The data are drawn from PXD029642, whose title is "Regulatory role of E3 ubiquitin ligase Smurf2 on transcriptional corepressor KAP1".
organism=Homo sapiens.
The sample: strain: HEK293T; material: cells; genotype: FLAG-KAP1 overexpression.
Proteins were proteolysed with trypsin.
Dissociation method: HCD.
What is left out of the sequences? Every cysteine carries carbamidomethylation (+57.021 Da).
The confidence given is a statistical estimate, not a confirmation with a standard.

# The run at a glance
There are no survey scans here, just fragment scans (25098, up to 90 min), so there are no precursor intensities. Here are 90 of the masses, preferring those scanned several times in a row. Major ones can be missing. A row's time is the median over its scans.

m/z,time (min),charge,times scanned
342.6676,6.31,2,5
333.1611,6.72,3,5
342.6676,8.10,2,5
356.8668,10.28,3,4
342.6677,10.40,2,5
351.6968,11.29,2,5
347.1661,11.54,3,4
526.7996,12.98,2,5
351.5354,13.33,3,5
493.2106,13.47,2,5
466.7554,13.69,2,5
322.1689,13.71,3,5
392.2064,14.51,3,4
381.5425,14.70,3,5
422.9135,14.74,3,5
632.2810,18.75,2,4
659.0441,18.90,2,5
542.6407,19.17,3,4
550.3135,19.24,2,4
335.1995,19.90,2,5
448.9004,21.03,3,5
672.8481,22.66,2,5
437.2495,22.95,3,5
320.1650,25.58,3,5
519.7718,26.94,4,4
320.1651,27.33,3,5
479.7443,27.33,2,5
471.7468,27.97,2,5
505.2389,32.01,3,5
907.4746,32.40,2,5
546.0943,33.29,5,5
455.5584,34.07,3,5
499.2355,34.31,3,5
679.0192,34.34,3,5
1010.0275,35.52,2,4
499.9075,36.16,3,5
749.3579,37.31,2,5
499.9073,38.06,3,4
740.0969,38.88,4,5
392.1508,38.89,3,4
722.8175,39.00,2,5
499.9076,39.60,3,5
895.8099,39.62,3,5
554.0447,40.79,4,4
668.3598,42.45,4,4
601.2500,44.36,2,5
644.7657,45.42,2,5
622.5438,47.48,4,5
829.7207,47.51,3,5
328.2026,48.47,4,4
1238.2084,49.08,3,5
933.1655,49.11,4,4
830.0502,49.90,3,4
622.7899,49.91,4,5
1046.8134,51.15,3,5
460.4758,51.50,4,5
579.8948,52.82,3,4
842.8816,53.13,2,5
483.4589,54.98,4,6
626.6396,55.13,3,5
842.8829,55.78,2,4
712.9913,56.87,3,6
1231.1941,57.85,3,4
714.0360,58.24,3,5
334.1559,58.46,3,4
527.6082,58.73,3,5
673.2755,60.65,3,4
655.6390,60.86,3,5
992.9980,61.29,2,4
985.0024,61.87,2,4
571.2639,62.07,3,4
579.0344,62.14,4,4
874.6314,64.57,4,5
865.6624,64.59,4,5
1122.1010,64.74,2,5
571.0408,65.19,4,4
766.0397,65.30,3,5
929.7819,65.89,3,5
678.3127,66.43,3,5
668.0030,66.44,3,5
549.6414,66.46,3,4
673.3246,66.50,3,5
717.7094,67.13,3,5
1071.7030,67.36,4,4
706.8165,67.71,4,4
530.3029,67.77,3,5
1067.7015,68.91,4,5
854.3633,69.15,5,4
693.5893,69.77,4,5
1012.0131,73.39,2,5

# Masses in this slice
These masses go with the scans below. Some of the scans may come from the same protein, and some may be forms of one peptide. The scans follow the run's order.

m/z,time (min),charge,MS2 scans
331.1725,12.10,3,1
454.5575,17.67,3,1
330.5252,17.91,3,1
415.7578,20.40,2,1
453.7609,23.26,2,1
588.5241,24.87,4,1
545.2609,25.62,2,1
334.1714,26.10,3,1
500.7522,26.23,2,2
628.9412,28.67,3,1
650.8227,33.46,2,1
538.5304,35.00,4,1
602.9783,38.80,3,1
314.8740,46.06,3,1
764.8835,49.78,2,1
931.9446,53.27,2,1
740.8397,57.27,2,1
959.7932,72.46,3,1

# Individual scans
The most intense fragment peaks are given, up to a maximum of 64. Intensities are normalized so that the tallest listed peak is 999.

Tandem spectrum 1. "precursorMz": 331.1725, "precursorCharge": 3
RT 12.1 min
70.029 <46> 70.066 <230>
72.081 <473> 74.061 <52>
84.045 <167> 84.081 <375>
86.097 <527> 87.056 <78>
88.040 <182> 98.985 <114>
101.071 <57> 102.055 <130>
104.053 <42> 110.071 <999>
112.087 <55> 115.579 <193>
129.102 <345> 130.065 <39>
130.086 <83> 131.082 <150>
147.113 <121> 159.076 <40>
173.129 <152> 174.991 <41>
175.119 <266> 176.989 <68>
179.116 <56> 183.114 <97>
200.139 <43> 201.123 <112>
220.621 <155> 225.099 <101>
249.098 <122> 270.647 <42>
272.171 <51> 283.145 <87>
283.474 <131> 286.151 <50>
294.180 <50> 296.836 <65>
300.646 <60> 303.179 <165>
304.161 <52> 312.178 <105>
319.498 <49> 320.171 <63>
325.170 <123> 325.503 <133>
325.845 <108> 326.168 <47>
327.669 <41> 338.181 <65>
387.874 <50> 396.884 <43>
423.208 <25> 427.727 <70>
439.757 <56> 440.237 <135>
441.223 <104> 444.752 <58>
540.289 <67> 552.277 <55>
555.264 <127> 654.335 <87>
Putative IDs:
1) HSLVDHQR (high)
Protein: Zinc finger protein 776 (ZNF776, Q68DI1)
Annotated peaks:
  175.119 y_1
  303.179 y_2
  440.237 y_3
  220.621 y_3++
  555.264 y_4
  654.335 y_5
  327.669 y_5++
  427.727 y_7++
  225.099 b_2
  338.181 b_3
  552.277 b_5
  286.151 y_2-NH3
  423.208 y_3-NH3
  320.171 b_3-H2O
  325.170 precursor-H2O+++
  325.503 precursor-NH3+++
  173.129 SL-CO internal
  183.114 SL-H2O internal
  201.123 SL internal
  72.081 imm V
  84.045 imm Q-NH3
  86.097 imm L/I
  88.040 imm D
  101.071 imm Q
  110.071 imm H
  112.087 imm R-NH3

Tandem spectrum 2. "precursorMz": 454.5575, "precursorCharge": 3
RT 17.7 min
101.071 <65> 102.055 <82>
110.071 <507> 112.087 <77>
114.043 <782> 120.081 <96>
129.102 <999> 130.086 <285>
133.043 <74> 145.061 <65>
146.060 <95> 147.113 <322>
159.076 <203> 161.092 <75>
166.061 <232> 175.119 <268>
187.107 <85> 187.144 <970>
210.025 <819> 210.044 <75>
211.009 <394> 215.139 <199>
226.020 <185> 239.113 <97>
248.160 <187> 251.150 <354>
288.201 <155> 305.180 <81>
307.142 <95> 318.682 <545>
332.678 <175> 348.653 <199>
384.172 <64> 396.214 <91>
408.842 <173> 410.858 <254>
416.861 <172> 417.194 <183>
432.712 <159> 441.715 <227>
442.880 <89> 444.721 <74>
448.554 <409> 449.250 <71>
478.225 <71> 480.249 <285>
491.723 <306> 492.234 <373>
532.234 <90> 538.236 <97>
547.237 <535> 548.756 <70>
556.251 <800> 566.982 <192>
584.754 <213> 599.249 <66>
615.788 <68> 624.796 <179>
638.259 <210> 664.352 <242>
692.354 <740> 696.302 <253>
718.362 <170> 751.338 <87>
Putative IDs:
1) IHTGEKPYECK (medium)
Protein: Zinc finger protein 709 (ZNF709, Q8N972) (or a close relative), if the peptide is right
Annotated peaks:
  147.113 y_1
  307.142 y_2
  599.249 y_4
  696.302 y_5
  348.653 y_5++
  556.251 y_9++
  624.796 y_10++
  416.861 y_10+++
  251.150 b_2
  129.102 y_1-H2O
  130.086 y_1-NH3
  615.788 y_10-H2O++
  448.554 precursor-H2O+++
  102.055 imm E
  110.071 imm H
  133.043 imm C(cam)
  417.194 y_10+++ iso1

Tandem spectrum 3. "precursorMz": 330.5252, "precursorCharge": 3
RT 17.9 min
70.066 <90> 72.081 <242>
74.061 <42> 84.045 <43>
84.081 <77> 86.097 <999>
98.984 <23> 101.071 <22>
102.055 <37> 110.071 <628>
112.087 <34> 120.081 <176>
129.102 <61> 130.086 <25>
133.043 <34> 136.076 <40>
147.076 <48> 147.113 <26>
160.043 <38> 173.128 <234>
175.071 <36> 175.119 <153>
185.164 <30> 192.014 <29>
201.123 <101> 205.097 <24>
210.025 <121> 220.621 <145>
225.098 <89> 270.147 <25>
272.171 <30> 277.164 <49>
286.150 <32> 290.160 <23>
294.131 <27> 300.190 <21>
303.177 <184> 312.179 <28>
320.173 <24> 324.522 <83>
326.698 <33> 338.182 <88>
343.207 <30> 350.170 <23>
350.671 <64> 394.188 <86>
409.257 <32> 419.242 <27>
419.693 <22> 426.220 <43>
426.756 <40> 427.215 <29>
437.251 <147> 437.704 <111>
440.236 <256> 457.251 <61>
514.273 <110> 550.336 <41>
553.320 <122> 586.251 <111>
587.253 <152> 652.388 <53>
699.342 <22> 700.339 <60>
Putative IDs:
1) HSLVLHQR (high)
Protein: Zinc finger protein 776 (ZNF776, Q68DI1)
Annotated peaks:
  175.119 y_1
  303.177 y_2
  440.236 y_3
  220.621 y_3++
  553.320 y_4
  277.164 y_4++
  652.388 y_5
  326.698 y_5++
  426.756 y_7++
  225.098 b_2
  338.182 b_3
  437.251 b_4
  550.336 b_5
  286.150 y_2-NH3
  320.173 b_3-H2O
  419.242 b_4-H2O
  409.257 a_4
  324.522 precursor-H2O+++
  173.128 SL-CO internal
  201.123 SL internal
  300.190 SLV internal
  72.081 imm V
  84.045 imm Q-NH3
  86.097 imm L/I
  101.071 imm Q
  110.071 imm H
  112.087 imm R-NH3

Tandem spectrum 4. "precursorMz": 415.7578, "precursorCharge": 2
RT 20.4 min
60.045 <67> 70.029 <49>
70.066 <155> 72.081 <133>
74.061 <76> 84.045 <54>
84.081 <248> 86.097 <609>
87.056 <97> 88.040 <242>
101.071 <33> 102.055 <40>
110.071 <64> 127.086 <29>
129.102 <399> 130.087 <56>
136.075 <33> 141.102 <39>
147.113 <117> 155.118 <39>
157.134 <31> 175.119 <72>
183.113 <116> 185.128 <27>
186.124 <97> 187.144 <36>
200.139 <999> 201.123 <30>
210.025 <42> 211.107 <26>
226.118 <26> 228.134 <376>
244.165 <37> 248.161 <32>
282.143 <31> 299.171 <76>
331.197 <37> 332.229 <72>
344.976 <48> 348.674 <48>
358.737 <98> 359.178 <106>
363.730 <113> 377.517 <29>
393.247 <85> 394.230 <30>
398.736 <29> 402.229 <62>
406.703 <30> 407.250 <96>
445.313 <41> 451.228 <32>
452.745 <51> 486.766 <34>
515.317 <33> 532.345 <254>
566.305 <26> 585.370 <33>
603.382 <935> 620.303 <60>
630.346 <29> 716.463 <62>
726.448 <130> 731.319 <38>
Putative IDs:
1) NLASIGKK (high)
Protein: Zinc finger protein 433 (ZNF433, Q8N7K0) (or a close relative)
Annotated peaks:
  147.113 y_1
  332.229 y_3
  445.313 y_4
  532.345 y_5
  603.382 y_6
  716.463 y_7
  358.737 y_7++
  228.134 b_2
  299.171 b_3
  129.102 y_1-H2O
  130.087 y_1-NH3
  515.317 y_5-NH3
  585.370 y_6-H2O
  211.107 b_2-NH3
  282.143 b_3-NH3
  87.056 a_1
  200.139 a_2
  157.134 LA-CO internal
  183.113 SI-H2O internal
  185.128 LA internal
  186.124 GK internal
  201.123 SI internal
  60.045 imm S
  84.081 imm K-NH3
  86.097 imm L/I

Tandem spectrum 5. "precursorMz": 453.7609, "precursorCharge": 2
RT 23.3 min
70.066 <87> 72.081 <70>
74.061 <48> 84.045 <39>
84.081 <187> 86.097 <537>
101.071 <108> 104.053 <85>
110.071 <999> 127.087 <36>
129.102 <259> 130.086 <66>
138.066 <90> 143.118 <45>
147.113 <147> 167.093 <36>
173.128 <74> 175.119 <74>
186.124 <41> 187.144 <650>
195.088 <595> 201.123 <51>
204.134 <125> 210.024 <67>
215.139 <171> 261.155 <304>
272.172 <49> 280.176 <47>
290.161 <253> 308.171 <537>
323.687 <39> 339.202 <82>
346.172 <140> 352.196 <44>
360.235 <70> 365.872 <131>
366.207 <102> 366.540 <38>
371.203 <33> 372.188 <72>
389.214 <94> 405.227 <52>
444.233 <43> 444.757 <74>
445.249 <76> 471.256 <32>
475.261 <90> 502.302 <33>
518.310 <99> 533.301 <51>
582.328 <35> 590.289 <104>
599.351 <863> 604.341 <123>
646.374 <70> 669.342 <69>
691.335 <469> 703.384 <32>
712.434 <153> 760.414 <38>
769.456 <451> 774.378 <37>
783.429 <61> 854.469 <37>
Putative IDs:
1) HGIPLQGGK (high)
Protein: Zinc finger protein 776 (ZNF776, Q68DI1)
Annotated peaks:
  147.113 y_1
  204.134 y_2
  261.155 y_3
  389.214 y_4
  502.302 y_5
  599.351 y_6
  712.434 y_7
  769.456 y_8
  195.088 b_2
  308.171 b_3
  405.227 b_4
  518.310 b_5
  323.687 b_6++
  703.384 b_7
  352.196 b_7++
  760.414 b_8
  129.102 y_1-H2O
  130.086 y_1-NH3
  186.124 y_2-H2O
  371.203 y_4-H2O
  372.188 y_4-NH3
  582.328 y_6-NH3
  290.161 b_3-H2O
  167.093 a_2
  280.176 a_3
  444.757 precursor-H2O++
  445.249 precursor-NH3++
  339.202 PLQ internal
  70.066 imm P
  84.045 imm Q-NH3
  84.081 imm K-NH3
  86.097 imm L/I
  101.071 imm Q
  110.071 imm H

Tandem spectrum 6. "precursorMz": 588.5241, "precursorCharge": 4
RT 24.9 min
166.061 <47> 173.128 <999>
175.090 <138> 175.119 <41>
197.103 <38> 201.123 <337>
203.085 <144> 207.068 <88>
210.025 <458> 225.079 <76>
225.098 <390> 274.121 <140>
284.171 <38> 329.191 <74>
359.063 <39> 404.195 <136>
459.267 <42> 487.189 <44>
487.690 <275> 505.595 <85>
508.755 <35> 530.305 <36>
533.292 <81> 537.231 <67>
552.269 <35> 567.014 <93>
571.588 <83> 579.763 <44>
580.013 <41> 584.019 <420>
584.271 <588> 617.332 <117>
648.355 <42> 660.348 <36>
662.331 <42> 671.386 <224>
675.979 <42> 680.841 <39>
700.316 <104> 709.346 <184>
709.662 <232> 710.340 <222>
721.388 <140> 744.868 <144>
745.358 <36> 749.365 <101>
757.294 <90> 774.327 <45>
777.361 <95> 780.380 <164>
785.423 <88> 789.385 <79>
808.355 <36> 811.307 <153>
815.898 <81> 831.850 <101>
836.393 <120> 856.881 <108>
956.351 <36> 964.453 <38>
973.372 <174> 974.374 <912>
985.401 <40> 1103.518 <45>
Putative IDs:
1) SHTGQKPNEYQEYEKQPCK (fairly high)
Protein: Zinc finger protein 14 (ZNF14, P17017)
Annotated peaks:
  404.195 y_3
  660.348 y_5
  789.385 y_6
  808.355 y_12++
  856.881 y_13++
  571.588 y_13+++
  675.979 y_16+++
  709.662 y_17+++
  225.098 b_2
  700.316 b_12++
  197.103 a_2
  584.019 precursor-H2O++++
  584.271 precursor-NH3++++

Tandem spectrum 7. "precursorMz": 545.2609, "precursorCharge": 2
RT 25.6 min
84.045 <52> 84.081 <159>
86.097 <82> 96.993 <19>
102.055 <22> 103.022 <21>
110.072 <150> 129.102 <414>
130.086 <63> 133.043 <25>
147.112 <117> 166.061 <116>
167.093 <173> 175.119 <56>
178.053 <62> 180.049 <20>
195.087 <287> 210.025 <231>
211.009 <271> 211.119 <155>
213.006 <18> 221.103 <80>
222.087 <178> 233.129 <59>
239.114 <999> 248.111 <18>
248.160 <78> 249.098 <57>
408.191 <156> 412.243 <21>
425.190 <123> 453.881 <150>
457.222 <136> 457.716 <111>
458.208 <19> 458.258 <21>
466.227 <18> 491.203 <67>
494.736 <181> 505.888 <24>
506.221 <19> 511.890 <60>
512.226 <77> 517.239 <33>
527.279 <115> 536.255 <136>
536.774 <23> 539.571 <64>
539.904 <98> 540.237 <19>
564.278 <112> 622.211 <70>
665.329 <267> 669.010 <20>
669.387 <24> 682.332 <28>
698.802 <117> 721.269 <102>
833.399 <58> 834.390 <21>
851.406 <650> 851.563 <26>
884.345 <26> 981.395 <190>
Putative IDs:
1) THWTGVCTK (high)
Protein: Zinc finger protein 776 (ZNF776, Q68DI1)
Annotated peaks:
  147.112 y_1
  248.160 y_2
  408.191 y_3
  564.278 y_5
  665.329 y_6
  851.406 y_7
  494.736 y_8++
  239.114 b_2
  425.190 b_3
  682.332 b_6
  129.102 y_1-H2O
  130.086 y_1-NH3
  833.399 y_7-H2O
  221.103 b_2-H2O
  211.119 a_2
  536.255 precursor-H2O++
  84.081 imm K-NH3
  110.072 imm H
  133.043 imm C(cam)

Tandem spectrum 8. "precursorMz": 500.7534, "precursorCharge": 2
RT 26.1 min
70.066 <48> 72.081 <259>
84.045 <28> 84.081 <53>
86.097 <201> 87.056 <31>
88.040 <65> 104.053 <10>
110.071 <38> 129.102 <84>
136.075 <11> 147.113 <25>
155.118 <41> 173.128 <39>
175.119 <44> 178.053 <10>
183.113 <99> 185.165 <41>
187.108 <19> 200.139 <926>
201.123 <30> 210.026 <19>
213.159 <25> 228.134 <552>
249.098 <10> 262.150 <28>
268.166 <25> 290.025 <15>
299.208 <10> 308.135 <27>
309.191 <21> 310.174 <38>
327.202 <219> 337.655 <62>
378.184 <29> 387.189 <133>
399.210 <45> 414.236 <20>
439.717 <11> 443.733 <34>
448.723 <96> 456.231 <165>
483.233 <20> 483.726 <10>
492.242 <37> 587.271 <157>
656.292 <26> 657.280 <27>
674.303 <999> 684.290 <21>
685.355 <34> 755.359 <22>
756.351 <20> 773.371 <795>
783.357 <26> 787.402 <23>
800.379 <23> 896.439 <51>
Putative IDs:
1) NLVSMGHSR (high)
Protein: Zinc finger protein 30 (ZNF30, P17039)
Annotated peaks:
  175.119 y_1
  262.150 y_2
  399.210 y_3
  456.231 y_4
  587.271 y_5
  674.303 y_6
  337.655 y_6++
  773.371 y_7
  387.189 y_7++
  443.733 y_8++
  228.134 b_2
  327.202 b_3
  414.236 b_4
  656.292 y_6-H2O
  657.280 y_6-NH3
  755.359 y_7-H2O
  756.351 y_7-NH3
  378.184 y_7-H2O++
  309.191 b_3-H2O
  310.174 b_3-NH3
  87.056 a_1
  200.139 a_2
  299.208 a_3
  492.242 precursor-NH3++
  185.165 LV-CO internal
  187.108 VS internal
  213.159 LV internal
  72.081 imm V
  86.097 imm L/I
  104.053 imm M
  110.071 imm H

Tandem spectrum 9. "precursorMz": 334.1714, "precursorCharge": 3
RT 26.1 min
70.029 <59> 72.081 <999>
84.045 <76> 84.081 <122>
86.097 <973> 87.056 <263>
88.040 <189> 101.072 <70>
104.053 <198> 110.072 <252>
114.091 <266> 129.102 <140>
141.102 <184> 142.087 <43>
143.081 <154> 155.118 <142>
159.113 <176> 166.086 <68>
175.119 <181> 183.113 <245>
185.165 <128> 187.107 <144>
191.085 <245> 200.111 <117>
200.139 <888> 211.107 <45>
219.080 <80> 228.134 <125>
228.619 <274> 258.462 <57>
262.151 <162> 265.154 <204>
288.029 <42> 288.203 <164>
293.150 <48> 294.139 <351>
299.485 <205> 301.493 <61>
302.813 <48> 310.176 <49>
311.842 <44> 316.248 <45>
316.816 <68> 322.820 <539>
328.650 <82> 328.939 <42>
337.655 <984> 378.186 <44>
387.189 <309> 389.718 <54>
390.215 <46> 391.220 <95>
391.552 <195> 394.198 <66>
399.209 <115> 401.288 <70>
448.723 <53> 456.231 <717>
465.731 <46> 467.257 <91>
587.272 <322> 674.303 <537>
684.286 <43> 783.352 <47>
Same neutral mass as scan 8, in a different charge state and at about the same time. Recurring here: scan 8's y_1, y_2, y_3, y_4, y_5, y_6, y_6++ and y_7++.
Putative IDs:
1) NLVSMGHSR (high)
Protein: Zinc finger protein 30 (ZNF30, P17039)
Annotated peaks:
  175.119 y_1
  262.151 y_2
  399.209 y_3
  200.111 y_3++
  456.231 y_4
  228.619 y_4++
  587.272 y_5
  294.139 y_5++
  674.303 y_6
  337.655 y_6++
  387.189 y_7++
  258.462 y_7+++
  228.134 b_2
  328.650 y_6-H2O++
  378.186 y_7-H2O++
  211.107 b_2-NH3
  310.176 b_3-NH3
  87.056 a_1
  200.139 a_2
  159.113 VS-CO internal
  187.107 VS internal
  191.085 SM-CO internal
  219.080 SM internal
  72.081 imm V
  86.097 imm L/I
  104.053 imm M
  110.072 imm H

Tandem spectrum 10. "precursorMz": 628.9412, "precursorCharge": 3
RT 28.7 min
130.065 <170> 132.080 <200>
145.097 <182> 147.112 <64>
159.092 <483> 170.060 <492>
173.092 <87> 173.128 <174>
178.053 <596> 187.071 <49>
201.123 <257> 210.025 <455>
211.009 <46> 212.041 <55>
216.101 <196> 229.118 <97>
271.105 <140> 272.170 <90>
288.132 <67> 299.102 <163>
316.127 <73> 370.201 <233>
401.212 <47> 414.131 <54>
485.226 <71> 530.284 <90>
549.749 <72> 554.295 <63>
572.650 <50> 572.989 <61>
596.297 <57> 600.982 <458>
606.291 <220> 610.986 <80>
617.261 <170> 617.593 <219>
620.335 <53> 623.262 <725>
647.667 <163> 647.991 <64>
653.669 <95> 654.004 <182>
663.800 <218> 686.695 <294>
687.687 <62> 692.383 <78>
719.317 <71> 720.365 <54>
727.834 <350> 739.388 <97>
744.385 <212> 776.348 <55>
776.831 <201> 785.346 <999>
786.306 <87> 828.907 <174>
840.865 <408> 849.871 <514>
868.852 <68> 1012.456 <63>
Putative IDs:
1) WEDQDIEDDHRNQGK (high)
Protein: Zinc finger protein 14 (ZNF14, P17017)
Annotated peaks:
  147.112 y_1
  739.388 y_6
  370.201 y_6++
  485.226 y_8++
  549.749 y_9++
  606.291 y_10++
  663.800 y_11++
  727.834 y_12++
  785.346 y_13++
  849.871 y_14++
  316.127 b_2
  719.317 y_12-NH3++
  776.348 y_13-H2O++
  776.831 y_13-NH3++
  840.865 y_14-H2O++
  288.132 a_2
  623.262 precursor-NH3+++
  201.123 DI-CO internal
  229.118 DI internal
  159.092 imm W

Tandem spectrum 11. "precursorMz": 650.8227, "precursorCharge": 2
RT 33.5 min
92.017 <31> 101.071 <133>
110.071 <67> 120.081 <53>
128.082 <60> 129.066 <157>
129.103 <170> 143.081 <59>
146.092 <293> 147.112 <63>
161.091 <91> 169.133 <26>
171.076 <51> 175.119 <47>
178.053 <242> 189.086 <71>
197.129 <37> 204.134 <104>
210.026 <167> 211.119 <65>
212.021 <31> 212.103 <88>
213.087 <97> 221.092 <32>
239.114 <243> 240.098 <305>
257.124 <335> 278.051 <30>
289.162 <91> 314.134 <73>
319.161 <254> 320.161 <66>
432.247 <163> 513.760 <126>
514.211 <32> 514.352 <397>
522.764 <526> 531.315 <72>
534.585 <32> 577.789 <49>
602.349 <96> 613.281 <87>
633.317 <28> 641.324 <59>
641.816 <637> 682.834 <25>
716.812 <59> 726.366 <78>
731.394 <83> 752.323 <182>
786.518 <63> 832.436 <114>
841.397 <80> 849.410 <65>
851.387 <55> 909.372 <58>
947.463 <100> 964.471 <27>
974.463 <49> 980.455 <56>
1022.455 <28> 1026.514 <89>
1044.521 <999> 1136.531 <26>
Putative IDs:
1) QQPDTEAVLN[Deamidated]GK (high)
Protein: Methylosome subunit pICln (CLNS1A, P54105)
Annotated peaks:
  147.112 y_1
  204.134 y_2
  319.161 y_3
  432.247 y_4
  531.315 y_5
  602.349 y_6
  731.394 y_7
  832.436 y_8
  947.463 y_9
  1044.521 y_10
  522.764 y_10++
  257.124 b_2
  129.103 y_1-H2O
  1026.514 y_10-H2O
  513.760 y_10-H2O++
  577.789 y_11-H2O++
  239.114 b_2-H2O
  240.098 b_2-NH3
  752.323 b_7-H2O
  851.387 b_8-H2O
  964.471 b_9-H2O
  1136.531 b_11-H2O
  101.071 a_1
  641.816 precursor-H2O++
  213.087 PD internal
  314.134 PDT internal
  514.211 PDTEA internal
  613.281 PDTEAV internal

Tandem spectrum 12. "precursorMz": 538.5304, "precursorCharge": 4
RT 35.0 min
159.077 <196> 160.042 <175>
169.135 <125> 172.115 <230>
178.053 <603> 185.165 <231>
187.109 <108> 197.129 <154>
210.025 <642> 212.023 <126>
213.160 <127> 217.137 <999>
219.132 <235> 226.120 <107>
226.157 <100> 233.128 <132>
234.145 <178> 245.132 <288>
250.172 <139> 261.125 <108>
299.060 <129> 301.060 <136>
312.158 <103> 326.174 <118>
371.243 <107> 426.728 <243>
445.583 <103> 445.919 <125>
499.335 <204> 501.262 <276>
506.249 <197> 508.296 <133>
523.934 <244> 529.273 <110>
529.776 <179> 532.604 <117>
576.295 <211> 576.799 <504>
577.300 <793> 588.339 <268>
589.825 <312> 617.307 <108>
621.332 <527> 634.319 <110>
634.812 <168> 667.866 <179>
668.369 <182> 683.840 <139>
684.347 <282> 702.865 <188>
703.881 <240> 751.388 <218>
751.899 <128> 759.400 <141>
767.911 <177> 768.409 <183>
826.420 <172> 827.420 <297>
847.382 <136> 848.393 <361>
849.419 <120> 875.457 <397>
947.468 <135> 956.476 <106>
Putative IDs:
1) ASGSVSQQDIYGEKIPKESK (fairly high)
Protein: Zinc finger protein 555 (ZNF555, Q8NEP9)
Annotated peaks:
  234.145 y_2
  588.339 y_5
  508.296 y_9++
  589.825 y_10++
  703.881 y_12++
  767.911 y_13++
  875.457 y_15++
  159.077 b_2
  759.400 y_13-NH3++
  768.409 y_13++ iso1

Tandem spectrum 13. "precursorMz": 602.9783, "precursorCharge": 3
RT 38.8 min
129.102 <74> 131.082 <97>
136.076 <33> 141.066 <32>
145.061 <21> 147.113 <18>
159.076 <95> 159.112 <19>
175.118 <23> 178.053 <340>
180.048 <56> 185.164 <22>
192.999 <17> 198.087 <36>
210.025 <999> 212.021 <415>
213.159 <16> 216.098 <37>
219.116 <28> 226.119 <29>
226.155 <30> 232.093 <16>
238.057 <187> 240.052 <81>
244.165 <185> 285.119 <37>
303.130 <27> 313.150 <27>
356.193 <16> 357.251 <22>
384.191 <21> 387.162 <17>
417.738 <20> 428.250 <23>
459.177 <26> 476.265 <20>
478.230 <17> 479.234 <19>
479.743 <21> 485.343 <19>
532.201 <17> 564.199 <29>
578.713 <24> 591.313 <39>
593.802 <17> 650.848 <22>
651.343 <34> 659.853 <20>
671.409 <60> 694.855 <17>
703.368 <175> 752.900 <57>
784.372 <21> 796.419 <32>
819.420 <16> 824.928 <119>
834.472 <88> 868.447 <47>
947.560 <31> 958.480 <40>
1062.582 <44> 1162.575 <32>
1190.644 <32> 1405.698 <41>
Relative to scan 12, this peptide measures about 344.18 Da lighter. The peaks in common include that scan's b_2. Shifted by that mass, divided by the ion's charge: scan 12's y_5 to 244.165 (y_2 here), y_10++ to 417.738 (y_7++ here), y_15++ to 703.368 (y_12++ here).
Putative IDs:
1) ASGSVSQQDIYGEKIPK (high)
Protein: Zinc finger protein 555 (ZNF555, Q8NEP9)
Annotated peaks:
  147.113 y_1
  244.165 y_2
  357.251 y_3
  485.343 y_4
  671.409 y_6
  834.472 y_7
  417.738 y_7++
  947.560 y_8
  1062.582 y_9
  1190.644 y_10
  659.853 y_11++
  703.368 y_12++
  752.900 y_13++
  796.419 y_14++
  824.928 y_15++
  868.447 y_16++
  159.076 b_2
  216.098 b_3
  303.130 b_4
  129.102 y_1-H2O
  226.155 y_2-H2O
  650.848 y_11-H2O++
  651.343 y_11-NH3++
  694.855 y_12-NH3++
  141.066 b_2-H2O
  198.087 b_3-H2O
  285.119 b_4-H2O
  384.191 b_5-H2O
  131.082 a_2
  232.093 SGS internal
  428.250 GEKI internal
  478.230 YGEK internal
  136.076 imm Y

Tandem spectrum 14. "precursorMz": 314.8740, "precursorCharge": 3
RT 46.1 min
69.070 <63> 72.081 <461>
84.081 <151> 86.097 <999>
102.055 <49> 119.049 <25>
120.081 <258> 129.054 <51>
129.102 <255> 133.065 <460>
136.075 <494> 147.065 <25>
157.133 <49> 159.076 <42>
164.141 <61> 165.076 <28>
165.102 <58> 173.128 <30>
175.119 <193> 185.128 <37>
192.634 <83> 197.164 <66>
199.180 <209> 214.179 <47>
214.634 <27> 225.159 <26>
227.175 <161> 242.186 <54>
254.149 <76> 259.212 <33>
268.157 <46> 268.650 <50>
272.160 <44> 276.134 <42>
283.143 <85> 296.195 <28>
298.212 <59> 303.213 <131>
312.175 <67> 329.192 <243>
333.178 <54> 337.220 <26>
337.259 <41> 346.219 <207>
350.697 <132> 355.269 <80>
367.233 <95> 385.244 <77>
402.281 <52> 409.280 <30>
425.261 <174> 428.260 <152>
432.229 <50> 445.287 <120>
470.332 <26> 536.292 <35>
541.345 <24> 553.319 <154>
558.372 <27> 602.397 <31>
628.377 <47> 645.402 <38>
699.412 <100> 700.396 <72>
Putative IDs:
1) LLAFLLPR (medium)
Protein: Maestro heat-like repeat-containing protein family member 1 (MROH1, Q8NDA8), if the peptide is right
Annotated peaks:
  175.119 y_1
  645.402 y_5
  227.175 b_2
  298.212 b_3
  445.287 b_4
  558.372 b_5
  628.377 y_5-NH3
  699.412 y_6-NH3
  199.180 a_2
  86.097 imm L/I
  120.081 imm F

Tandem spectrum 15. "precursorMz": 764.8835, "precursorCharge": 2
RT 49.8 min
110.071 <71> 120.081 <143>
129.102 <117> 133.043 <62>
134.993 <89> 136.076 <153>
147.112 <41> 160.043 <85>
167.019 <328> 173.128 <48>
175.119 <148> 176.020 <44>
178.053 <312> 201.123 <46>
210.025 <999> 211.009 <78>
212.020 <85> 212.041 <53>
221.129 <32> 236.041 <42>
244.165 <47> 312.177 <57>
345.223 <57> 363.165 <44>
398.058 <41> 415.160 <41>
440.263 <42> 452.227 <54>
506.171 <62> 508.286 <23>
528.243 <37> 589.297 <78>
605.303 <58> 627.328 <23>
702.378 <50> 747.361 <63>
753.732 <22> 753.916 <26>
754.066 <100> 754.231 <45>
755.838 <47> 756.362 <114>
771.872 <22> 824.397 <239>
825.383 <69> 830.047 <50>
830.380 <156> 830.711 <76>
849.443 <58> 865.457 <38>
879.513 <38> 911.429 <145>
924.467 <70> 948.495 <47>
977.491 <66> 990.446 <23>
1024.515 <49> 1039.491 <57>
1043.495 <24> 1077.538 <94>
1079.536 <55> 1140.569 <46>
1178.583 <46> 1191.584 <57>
Putative IDs:
1) GLYRDVMLENYR (high)
Protein: Zinc finger protein 30 (ZNF30, P17039)
Annotated peaks:
  175.119 y_1
  452.227 y_3
  825.383 y_6
  924.467 y_7
  1039.491 y_8
  605.303 b_5
  948.495 b_8
  1077.538 b_9
  1191.584 b_10
  1178.583 y_9-NH3
  589.297 y_9-H2O++
  756.362 precursor-NH3++
  136.076 imm Y

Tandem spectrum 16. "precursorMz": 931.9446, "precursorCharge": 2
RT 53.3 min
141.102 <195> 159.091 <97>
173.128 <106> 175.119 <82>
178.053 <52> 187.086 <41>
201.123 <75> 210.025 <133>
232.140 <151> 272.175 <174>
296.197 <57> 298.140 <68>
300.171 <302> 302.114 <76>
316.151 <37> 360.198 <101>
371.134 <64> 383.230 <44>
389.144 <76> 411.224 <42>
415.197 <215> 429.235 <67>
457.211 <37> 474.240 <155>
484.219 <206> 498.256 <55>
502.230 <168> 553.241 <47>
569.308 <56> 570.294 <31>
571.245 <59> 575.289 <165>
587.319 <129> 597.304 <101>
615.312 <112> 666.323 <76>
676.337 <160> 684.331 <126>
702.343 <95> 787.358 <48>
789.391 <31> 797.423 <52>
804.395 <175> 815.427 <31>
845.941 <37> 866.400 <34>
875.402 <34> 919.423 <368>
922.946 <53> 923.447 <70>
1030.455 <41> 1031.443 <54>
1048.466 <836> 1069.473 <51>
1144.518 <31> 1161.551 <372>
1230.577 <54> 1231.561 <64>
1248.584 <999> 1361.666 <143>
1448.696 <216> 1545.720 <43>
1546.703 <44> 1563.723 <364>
Putative IDs:
1) IWDSLSIEDQTTNQGR (high)
Protein: Zinc finger protein 555 (ZNF555, Q8NEP9)
Annotated peaks:
  175.119 y_1
  232.140 y_2
  360.198 y_3
  474.240 y_4
  575.289 y_5
  676.337 y_6
  804.395 y_7
  919.423 y_8
  1048.466 y_9
  1161.551 y_10
  1248.584 y_11
  1361.666 y_12
  1448.696 y_13
  1563.723 y_14
  875.402 y_15++
  300.171 b_2
  415.197 b_3
  502.230 b_4
  615.312 b_5
  702.343 b_6
  815.427 b_7
  457.211 y_4-NH3
  1030.455 y_9-H2O
  1031.443 y_9-NH3
  1144.518 y_10-NH3
  1230.577 y_11-H2O
  1231.561 y_11-NH3
  1545.720 y_14-H2O
  1546.703 y_14-NH3
  866.400 y_15-H2O++
  484.219 b_4-H2O
  597.304 b_5-H2O
  684.331 b_6-H2O
  797.423 b_7-H2O
  272.175 a_2
  587.319 a_5
  922.946 precursor-H2O++
  173.128 SL-CO internal
  201.123 SL internal
  298.140 DSL-H2O internal
  302.114 WD internal
  316.151 DSL internal
  371.134 WDS-H2O internal
  389.144 WDS internal
  159.091 imm W
  923.447 precursor-H2O++ iso1

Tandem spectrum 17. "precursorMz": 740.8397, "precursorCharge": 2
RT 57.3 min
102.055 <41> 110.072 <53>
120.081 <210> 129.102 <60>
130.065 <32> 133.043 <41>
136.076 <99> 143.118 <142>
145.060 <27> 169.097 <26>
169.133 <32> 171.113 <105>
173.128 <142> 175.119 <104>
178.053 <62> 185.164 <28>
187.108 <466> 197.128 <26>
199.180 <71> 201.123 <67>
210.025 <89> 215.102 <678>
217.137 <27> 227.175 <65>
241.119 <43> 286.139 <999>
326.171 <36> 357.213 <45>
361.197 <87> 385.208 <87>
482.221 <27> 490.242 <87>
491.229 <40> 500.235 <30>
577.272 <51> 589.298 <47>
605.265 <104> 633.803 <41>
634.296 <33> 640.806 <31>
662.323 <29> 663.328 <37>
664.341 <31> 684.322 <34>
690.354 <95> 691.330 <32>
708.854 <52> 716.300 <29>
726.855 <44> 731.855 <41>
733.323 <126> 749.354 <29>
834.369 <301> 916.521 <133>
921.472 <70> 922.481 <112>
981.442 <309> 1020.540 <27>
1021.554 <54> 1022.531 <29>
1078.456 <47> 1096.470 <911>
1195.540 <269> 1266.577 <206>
Putative IDs:
1) DVAVDFTQDEWR (high)
Protein: Zinc finger protein 133 (ZNF133, P52736)
Annotated peaks:
  175.119 y_1
  361.197 y_2
  490.242 y_3
  605.265 y_4
  733.323 y_5
  834.369 y_6
  981.442 y_7
  491.229 y_7++
  1096.470 y_8
  1195.540 y_9
  1266.577 y_10
  215.102 b_2
  286.139 b_3
  385.208 b_4
  500.235 b_5
  716.300 y_5-NH3
  1078.456 y_8-H2O
  482.221 b_5-H2O
  187.108 a_2
  357.213 a_4
  143.118 VA-CO internal
  171.113 VA internal
  102.055 imm E
  120.081 imm F

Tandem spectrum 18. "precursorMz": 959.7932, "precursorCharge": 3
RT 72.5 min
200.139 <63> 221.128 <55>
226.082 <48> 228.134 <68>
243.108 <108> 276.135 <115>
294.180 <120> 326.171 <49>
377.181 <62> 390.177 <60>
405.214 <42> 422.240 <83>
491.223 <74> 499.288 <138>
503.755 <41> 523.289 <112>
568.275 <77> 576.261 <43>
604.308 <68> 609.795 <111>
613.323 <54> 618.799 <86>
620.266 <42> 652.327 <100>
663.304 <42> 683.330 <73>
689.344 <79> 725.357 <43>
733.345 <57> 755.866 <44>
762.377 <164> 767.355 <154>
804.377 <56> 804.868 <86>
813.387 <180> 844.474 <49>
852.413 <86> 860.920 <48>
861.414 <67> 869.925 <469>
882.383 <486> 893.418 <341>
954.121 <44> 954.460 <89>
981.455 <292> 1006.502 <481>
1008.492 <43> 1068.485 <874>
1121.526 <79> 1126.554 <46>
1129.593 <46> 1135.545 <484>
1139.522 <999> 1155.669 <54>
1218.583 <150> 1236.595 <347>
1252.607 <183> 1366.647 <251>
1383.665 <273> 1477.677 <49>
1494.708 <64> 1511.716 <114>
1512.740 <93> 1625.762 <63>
Putative IDs:
1) DLYRDVMLETFQNLASVDDETQFK (high)
Protein: Zinc finger protein 555 (ZNF555, Q8NEP9)
Annotated peaks:
  294.180 y_2
  422.240 y_3
  523.289 y_4
  652.327 y_5
  767.355 y_6
  882.383 y_7
  981.455 y_8
  1068.485 y_9
  1139.522 y_10
  1252.607 y_11
  1366.647 y_12
  1494.708 y_13
  663.304 b_5
  762.377 b_6
  893.418 b_7
  1006.502 b_8
  503.755 b_8++
  1135.545 b_9
  568.275 b_9++
  1236.595 b_10
  618.799 b_10++
  1383.665 b_11
  1511.716 b_12
  1625.762 b_13
  813.387 b_13++
  869.925 b_14++
  405.214 y_3-NH3
  1477.677 y_13-NH3
  1218.583 b_10-H2O
  609.795 b_10-H2O++
  683.330 b_11-H2O++
  804.377 b_13-H2O++
  804.868 b_13-NH3++
  860.920 b_14-H2O++
  861.414 b_14-NH3++
  954.121 precursor-NH3+++
  200.139 NL-CO internal
  228.134 NL internal
  243.108 QN internal
  276.135 FQ internal
  377.181 TFQ internal
  390.177 FQN internal
  491.223 TFQN internal
  954.460 precursor-NH3+++ iso1

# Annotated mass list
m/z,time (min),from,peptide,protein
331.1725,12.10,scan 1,HSLVDHQR,ZNF776
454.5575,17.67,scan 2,IHTGEKPYECK (uncertain),"ZNF709 (or a close relative), if the peptide is right"
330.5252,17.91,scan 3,HSLVLHQR,ZNF776
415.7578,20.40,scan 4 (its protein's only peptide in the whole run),NLASIGKK,ZNF433 (or a close relative) (rests on one peptide)
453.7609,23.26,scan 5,HGIPLQGGK,ZNF776
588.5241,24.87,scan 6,SHTGQKPNEYQEYEKQPCK,ZNF14
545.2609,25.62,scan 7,THWTGVCTK,ZNF776
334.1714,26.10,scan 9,NLVSMGHSR,ZNF30
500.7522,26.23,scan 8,NLVSMGHSR,ZNF30
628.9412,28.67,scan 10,WEDQDIEDDHRNQGK,ZNF14
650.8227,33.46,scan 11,QQPDTEAVLN[Deamidated]GK,CLNS1A
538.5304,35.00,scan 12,ASGSVSQQDIYGEKIPKESK,ZNF555
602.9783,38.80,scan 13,ASGSVSQQDIYGEKIPK,ZNF555
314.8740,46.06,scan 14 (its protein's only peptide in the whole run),LLAFLLPR (uncertain),"MROH1, if the peptide is right (rests on one peptide)"
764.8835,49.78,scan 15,GLYRDVMLENYR,ZNF30
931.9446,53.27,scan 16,IWDSLSIEDQTTNQGR,ZNF555
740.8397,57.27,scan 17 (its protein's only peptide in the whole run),DVAVDFTQDEWR,ZNF133 (rests on one peptide)
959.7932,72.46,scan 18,DLYRDVMLETFQNLASVDDETQFK,ZNF555

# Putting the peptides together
- Scans 1, 3, 5 and 7: 4 peptides of Zinc finger protein 776 (ZNF776, Q68DI1). These scans cover residues 79-87, 197-205, 221-228 and 305-312 of its 518 residues.
- Scans 6 and 10: 2 peptides of Zinc finger protein 14 (ZNF14, P17017). These scans cover residues 47-61 and 124-142 of its 642 residues.
- Scans 8, 9 and 15: 2 peptides of Zinc finger protein 30 (ZNF30, P17039). These scans cover residues 37-57 of its 623 residues.
- Scans 12, 13, 16 and 18: 4 peptides of Zinc finger protein 555 (ZNF555, Q8NEP9). These scans cover residues 27-70 and 87-102 of its 628 residues.